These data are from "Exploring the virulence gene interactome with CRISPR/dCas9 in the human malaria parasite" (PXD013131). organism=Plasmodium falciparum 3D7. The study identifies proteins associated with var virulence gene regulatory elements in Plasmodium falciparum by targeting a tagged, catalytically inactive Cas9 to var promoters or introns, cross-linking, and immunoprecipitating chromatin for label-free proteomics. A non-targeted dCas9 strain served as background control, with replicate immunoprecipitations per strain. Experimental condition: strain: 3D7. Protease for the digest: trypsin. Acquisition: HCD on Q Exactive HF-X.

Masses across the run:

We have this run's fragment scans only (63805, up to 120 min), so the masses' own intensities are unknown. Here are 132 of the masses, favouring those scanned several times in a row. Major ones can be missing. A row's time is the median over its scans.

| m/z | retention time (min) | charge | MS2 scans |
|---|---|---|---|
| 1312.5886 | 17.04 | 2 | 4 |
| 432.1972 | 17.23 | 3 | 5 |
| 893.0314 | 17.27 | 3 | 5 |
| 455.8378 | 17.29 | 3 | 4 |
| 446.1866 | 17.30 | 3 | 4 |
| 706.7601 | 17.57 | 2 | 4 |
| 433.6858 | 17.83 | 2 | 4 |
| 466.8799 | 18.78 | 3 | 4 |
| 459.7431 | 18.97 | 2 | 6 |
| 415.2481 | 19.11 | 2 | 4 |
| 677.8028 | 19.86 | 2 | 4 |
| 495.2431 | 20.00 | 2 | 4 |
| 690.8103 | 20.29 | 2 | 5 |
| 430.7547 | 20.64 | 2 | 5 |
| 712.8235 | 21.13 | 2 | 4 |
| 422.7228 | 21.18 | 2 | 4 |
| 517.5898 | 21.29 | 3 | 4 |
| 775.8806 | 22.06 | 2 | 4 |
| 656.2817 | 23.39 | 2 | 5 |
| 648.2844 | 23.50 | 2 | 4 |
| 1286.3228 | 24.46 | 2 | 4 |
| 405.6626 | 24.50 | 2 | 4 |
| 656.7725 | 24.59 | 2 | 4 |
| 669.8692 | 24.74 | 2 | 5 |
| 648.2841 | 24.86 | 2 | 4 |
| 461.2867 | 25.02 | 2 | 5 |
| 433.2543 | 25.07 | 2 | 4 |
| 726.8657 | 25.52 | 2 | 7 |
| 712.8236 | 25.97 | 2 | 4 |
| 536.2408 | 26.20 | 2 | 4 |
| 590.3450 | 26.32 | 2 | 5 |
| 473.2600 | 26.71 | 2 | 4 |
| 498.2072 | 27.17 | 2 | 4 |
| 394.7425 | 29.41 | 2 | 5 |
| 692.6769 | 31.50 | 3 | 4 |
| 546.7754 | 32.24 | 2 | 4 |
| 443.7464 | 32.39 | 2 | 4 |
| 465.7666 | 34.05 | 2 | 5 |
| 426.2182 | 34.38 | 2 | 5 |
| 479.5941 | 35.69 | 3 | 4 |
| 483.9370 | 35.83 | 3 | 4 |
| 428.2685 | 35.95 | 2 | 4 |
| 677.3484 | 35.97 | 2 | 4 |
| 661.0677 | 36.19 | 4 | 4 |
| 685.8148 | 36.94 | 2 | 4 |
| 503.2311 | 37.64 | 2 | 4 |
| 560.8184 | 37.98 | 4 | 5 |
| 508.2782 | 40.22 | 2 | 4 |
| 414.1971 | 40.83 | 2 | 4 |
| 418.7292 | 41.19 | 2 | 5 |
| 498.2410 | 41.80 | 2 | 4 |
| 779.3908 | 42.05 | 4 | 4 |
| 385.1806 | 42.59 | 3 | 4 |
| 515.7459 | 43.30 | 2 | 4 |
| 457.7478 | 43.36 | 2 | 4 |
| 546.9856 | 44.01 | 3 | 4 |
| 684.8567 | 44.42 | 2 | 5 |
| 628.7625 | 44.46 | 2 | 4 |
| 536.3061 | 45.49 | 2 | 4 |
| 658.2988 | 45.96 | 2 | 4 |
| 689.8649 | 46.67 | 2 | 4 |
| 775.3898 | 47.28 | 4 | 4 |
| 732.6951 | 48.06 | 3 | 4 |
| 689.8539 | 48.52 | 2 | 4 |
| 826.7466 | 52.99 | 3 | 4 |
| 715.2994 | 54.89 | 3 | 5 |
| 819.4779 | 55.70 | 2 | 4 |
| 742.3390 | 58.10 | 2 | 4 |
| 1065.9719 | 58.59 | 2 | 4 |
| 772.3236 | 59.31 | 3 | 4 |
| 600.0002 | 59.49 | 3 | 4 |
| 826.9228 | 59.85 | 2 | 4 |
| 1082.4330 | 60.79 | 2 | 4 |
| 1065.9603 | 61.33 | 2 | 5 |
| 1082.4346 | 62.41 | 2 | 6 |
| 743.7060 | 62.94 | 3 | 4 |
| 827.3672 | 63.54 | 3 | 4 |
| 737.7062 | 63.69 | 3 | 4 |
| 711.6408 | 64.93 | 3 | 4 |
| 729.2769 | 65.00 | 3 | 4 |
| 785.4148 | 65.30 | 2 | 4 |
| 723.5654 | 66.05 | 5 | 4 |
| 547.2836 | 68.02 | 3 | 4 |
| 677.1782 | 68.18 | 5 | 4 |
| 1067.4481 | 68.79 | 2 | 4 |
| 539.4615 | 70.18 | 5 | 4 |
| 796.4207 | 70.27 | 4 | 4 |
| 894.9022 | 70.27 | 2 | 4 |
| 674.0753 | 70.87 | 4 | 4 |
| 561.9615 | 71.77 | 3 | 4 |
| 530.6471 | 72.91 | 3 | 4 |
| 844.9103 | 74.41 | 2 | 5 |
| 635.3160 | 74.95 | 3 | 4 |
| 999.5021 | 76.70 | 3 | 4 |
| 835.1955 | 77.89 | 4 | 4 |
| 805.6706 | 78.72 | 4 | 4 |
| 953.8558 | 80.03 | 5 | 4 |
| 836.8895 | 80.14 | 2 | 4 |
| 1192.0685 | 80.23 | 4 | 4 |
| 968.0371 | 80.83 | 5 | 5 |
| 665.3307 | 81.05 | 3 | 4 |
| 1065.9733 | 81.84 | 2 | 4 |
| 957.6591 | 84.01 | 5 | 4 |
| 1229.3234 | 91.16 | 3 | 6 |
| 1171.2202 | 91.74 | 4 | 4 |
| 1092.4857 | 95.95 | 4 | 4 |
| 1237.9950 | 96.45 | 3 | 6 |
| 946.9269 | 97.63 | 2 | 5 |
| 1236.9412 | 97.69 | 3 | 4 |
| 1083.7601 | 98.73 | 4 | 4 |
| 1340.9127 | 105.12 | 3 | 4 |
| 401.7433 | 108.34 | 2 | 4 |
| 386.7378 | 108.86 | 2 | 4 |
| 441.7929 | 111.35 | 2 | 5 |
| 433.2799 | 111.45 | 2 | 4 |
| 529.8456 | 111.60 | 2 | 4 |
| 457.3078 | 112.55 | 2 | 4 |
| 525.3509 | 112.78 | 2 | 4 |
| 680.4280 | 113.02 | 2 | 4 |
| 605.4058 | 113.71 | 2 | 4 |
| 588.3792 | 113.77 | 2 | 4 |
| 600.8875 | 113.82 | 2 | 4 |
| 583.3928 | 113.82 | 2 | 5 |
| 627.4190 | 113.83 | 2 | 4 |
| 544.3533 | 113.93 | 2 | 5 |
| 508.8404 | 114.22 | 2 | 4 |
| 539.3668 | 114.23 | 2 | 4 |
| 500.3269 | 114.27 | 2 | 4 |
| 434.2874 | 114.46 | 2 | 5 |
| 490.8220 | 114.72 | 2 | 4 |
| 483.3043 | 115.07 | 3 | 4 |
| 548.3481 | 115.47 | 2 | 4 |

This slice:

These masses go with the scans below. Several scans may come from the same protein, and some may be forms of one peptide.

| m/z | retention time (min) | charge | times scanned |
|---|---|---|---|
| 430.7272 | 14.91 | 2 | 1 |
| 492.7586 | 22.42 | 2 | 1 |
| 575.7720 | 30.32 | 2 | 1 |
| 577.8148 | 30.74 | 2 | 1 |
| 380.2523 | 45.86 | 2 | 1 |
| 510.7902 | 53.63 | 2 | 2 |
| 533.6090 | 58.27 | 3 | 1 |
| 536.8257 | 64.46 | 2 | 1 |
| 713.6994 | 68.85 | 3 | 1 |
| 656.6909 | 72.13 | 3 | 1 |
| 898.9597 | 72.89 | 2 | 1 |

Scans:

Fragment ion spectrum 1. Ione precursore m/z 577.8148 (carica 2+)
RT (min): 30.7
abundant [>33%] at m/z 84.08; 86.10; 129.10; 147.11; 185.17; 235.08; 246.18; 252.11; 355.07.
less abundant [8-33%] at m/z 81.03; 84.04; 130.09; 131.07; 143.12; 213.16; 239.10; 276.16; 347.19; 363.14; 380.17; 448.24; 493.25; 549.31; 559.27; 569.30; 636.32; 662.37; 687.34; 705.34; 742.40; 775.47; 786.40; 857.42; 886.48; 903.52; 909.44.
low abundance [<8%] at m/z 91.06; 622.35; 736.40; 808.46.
Peak annotations: 147.11 y1 | 246.18 y2 | 662.37 y6 | 775.47 y7 | 903.52 y8 | 252.11 b2 | 380.17 b3 | 493.25 b4 | 347.19 b6(2+) | 909.44 b8 | 129.10 y1-18 | 130.09 y1-17 | 886.48 y8-17 | 235.08 b2-17 | 363.14 b3-17 | 569.30 p-17(2+) | 84.04 imm(Q-17) | 84.08 imm(K-17) | 86.10 imm(L/I)
Proposed peptide: NHQLSLTDVK, 99%
From: Dynamin-like protein, putative (PF3D7_1218500, Q8I5M3)

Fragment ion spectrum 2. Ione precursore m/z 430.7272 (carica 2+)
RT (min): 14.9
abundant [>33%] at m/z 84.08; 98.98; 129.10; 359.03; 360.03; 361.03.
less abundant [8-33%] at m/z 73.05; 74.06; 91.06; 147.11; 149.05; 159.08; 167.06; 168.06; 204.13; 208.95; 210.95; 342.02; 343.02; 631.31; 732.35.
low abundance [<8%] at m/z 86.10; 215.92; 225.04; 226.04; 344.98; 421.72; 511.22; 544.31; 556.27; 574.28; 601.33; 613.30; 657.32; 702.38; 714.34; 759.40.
Peak annotations: 147.11 y1 | 204.13 y2 | 574.28 y6 | 631.31 y7 | 732.35 y8 | 657.32 b7 | 714.34 b8 | 129.10 y1-18 | 613.30 y7-18 | 421.72 p-18(2+) | 74.06 imm(T) | 84.08 imm(K-17)
Proposed peptide: KTGTGPDGK, 90%
From: Histone H2B (PF3D7_1105100, Q8IIV1)

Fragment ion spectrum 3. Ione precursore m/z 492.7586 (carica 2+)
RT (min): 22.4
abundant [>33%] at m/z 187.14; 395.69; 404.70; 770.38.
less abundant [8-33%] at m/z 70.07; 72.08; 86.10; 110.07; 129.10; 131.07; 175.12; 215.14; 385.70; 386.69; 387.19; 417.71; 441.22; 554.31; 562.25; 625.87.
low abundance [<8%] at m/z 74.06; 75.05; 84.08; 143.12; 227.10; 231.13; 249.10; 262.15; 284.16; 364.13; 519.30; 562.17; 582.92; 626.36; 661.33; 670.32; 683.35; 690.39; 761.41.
Peak annotations: 175.12 y1 | 441.22 y3 | 554.31 y4 | 683.35 y5 | 770.38 y6 | 385.70 y6(2+) | 215.14 b2 | 284.16 b3-18 | 74.06 a1 | 187.14 a2 | 86.10 imm(L/I) | 110.07 imm(H)
Proposed peptide: TLSELHER, 99%
From: Dynamin-like protein, putative (PF3D7_1218500, Q8I5M3)

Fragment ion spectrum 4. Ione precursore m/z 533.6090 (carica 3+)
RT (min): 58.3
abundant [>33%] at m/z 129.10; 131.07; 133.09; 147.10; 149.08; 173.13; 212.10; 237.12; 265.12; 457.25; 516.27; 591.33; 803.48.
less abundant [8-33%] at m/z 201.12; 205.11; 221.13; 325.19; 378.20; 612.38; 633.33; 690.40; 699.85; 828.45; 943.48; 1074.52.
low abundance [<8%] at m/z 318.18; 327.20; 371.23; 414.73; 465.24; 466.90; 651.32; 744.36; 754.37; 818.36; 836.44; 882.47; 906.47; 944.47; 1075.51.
Peak annotations: 457.25 y4 | 828.45 y7 | 414.73 y7(2+) | 943.48 y8 | 1074.52 y9 | 651.32 y11(2+) | 699.85 y12(2+) | 201.12 b2 | 173.13 a2 | 325.19 IPN internal
Proposed peptide: SIPNIMDGWKPGQR, 90%
From: DNA topoisomerase 2 (PF3D7_1433500, Q8ILC8)

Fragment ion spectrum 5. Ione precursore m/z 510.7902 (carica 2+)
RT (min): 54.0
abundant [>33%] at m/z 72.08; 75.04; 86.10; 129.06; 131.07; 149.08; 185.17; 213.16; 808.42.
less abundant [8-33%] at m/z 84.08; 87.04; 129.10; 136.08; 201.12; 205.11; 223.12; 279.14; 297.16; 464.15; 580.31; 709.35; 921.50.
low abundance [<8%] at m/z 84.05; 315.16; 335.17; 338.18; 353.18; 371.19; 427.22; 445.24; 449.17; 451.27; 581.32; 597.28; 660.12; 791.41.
Peak annotations: 338.18 y2 | 451.27 y3 | 580.31 y4 | 709.35 y5 | 808.42 y6 | 921.50 y7 | 213.16 b2 | 185.17 a2 | 72.08 imm(V) | 84.05 imm(E-18) | 86.10 imm(L/I) | 136.08 imm(Y)
Proposed peptide: VLVEELYR, 99%
From: DNA topoisomerase 2 (PF3D7_1433500, Q8ILC8)

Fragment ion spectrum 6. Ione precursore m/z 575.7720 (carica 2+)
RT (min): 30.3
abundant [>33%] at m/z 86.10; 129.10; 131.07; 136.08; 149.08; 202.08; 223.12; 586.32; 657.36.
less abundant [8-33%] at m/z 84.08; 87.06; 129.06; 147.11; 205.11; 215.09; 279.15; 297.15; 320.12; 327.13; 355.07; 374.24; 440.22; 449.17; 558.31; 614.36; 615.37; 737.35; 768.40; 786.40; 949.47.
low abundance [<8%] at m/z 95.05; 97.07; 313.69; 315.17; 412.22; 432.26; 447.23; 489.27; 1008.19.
Peak annotations: 147.11 y1 | 374.24 y3 | 489.27 y4 | 586.32 y5 | 657.36 y6 | 786.40 y7 | 949.47 y8 | 202.08 b2 | 129.10 y1-18 | 768.40 y7-18 | 327.13 PDN internal | 440.22 PDNI internal | 84.08 imm(K-17) | 86.10 imm(L/I) | 87.06 imm(N) | 136.08 imm(Y)
Proposed peptide: SNYEAPDNIK, 99%
From: Mitochondrial acidic protein MAM33, putative (PF3D7_1434800, Q8ILB6)

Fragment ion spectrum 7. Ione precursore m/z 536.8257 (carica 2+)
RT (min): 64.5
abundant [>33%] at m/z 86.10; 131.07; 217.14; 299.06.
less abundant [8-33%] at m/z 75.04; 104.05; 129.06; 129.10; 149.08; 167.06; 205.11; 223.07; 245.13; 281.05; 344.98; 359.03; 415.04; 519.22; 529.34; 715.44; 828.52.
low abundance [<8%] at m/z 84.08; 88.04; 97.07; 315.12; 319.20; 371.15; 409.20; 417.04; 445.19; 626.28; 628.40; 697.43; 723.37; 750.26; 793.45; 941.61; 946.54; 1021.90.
Peak annotations: 319.20 y3 | 529.34 y5 | 628.40 y6 | 715.44 y7 | 828.52 y8 | 941.61 y9 | 245.13 b2 | 129.10 y1-18 | 697.43 y7-18 | 217.14 a2 | 84.08 imm(K-17) | 86.10 imm(L/I) | 104.05 imm(M)
Proposed peptide: MLISVPLATK, 99%
From: Dynamin-like protein, putative (PF3D7_1218500, Q8I5M3)

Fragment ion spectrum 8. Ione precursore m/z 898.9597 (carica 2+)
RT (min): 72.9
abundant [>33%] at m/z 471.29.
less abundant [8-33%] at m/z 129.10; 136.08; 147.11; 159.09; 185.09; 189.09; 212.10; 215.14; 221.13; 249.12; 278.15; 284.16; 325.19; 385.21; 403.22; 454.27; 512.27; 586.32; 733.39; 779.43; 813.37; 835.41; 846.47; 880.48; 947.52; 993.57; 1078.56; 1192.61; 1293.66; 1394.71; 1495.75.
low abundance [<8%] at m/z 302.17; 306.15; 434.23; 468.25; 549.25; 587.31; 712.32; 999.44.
Peak annotations: 147.11 y1 | 471.29 y4 | 586.32 y5 | 733.39 y6 | 846.47 y7 | 947.52 y8 | 1078.56 y9 | 1192.61 y10 | 1293.66 y11 | 1394.71 y12 | 1495.75 y13 | 189.09 b2 | 302.17 b3 | 403.22 b4 | 129.10 y1-18 | 454.27 y4-17 | 284.16 b3-18 | 385.21 b4-18 | 587.31 b6-18 | 212.10 PN internal | 215.14 TL internal | 325.19 PNL internal
Proposed peptide: STLTTTNMTLFDPNLK, 99%
From: DNA topoisomerase 2 (PF3D7_1433500, Q8ILC8)

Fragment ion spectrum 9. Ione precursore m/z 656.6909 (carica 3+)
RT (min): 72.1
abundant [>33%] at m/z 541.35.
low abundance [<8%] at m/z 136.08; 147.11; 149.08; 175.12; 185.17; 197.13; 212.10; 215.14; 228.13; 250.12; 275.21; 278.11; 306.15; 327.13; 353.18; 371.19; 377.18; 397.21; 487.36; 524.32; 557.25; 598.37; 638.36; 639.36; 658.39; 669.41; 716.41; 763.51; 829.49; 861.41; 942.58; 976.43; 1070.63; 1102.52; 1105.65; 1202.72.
Peak annotations: 147.11 y1 | 275.21 y2 | 487.36 y4 | 763.51 y6 | 1202.72 y10 | 278.11 b2 | 377.18 b3 | 250.12 a2 | 136.08 imm(Y)
Proposed peptide: NYVQNFPNDIYILVKK, 99%
From: Dynamin-like protein, putative (PF3D7_1218500, Q8I5M3)

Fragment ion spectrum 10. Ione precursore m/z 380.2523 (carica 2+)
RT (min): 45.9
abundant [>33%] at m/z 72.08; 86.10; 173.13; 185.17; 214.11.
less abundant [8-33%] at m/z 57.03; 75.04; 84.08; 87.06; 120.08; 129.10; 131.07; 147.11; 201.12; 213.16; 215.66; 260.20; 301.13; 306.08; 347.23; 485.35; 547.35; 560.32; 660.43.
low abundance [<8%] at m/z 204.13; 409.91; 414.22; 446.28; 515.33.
Peak annotations: 147.11 y1 | 260.20 y2 | 347.23 y3 | 547.35 y5 | 660.43 y6 | 213.16 b2 | 129.10 y1-18 | 185.17 a2 | 173.13 LS-28 internal | 201.12 LS internal | 72.08 imm(V) | 84.08 imm(K-17) | 86.10 imm(L/I)
Proposed peptide: VLSLSIK, 95%
From: Cullin-like protein, putative (PF3D7_0629800, C6KTD3)

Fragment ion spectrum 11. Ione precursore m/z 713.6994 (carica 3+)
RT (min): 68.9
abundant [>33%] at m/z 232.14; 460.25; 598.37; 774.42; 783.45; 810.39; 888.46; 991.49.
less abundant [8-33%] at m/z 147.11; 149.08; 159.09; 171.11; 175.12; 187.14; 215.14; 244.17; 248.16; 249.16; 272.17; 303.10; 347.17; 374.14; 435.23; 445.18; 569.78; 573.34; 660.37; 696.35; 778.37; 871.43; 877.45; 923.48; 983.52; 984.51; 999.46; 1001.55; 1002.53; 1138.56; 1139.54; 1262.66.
Peak annotations: 175.12 y1 | 232.14 y2 | 347.17 y3 | 460.25 y4 | 573.34 y5 | 660.37 y6 | 774.42 y7 | 888.46 y8 | 1001.55 y9 | 1262.66 y11 | 778.37 b7 | 877.45 b8 | 991.49 b9 | 1138.56 b10 | 569.78 b10(2+) | 871.43 y8-17 | 983.52 y9-18 | 984.51 y9-17 | 149.08 b3-18(2+) | 171.11 AV internal
Proposed peptide: KEGYTQAVNFLNNSILDGR, 99%
From: Nuclear cap-binding protein subunit 2 (PF3D7_0415500, Q8I1T2)

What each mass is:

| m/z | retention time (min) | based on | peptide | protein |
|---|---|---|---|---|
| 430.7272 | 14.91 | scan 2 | KTGTGPDGK | Histone H2B (Q8IIV1) |
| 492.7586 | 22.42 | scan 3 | TLSELHER | Dynamin-like protein, putative (Q8I5M3) |
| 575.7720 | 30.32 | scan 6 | SNYEAPDNIK | Mitochondrial acidic protein MAM33, putative (Q8ILB6) |
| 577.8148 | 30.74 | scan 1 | NHQLSLTDVK | Dynamin-like protein, putative (Q8I5M3) |
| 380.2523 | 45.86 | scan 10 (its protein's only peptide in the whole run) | VLSLSIK | Cullin-like protein, putative (C6KTD3) (rests on one peptide) |
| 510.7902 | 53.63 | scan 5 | VLVEELYR | DNA topoisomerase 2 (Q8ILC8) |
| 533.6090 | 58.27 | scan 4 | SIPNIMDGWKPGQR | DNA topoisomerase 2 (Q8ILC8) |
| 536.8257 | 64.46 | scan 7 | MLISVPLATK | Dynamin-like protein, putative (Q8I5M3) |
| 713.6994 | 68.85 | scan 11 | KEGYTQAVNFLNNSILDGR | Nuclear cap-binding protein subunit 2 (Q8I1T2) |
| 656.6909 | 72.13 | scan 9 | NYVQNFPNDIYILVKK | Dynamin-like protein, putative (Q8I5M3) |
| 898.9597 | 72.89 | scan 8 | STLTTTNMTLFDPNLK | DNA topoisomerase 2 (Q8ILC8) |

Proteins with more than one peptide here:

- Scans 1, 3, 7 and 9: 4 peptides of Dynamin-like protein, putative (PF3D7_1218500, Q8I5M3). These scans cover residues 179-194, 245-252, 892-901 and 925-934 of its 1061 residues.
- Scans 4, 5 and 8: 3 peptides of DNA topoisomerase 2 (PF3D7_1433500, Q8ILC8). These scans cover residues 738-751, 1014-1029 and 1093-1100 of its 1472 residues.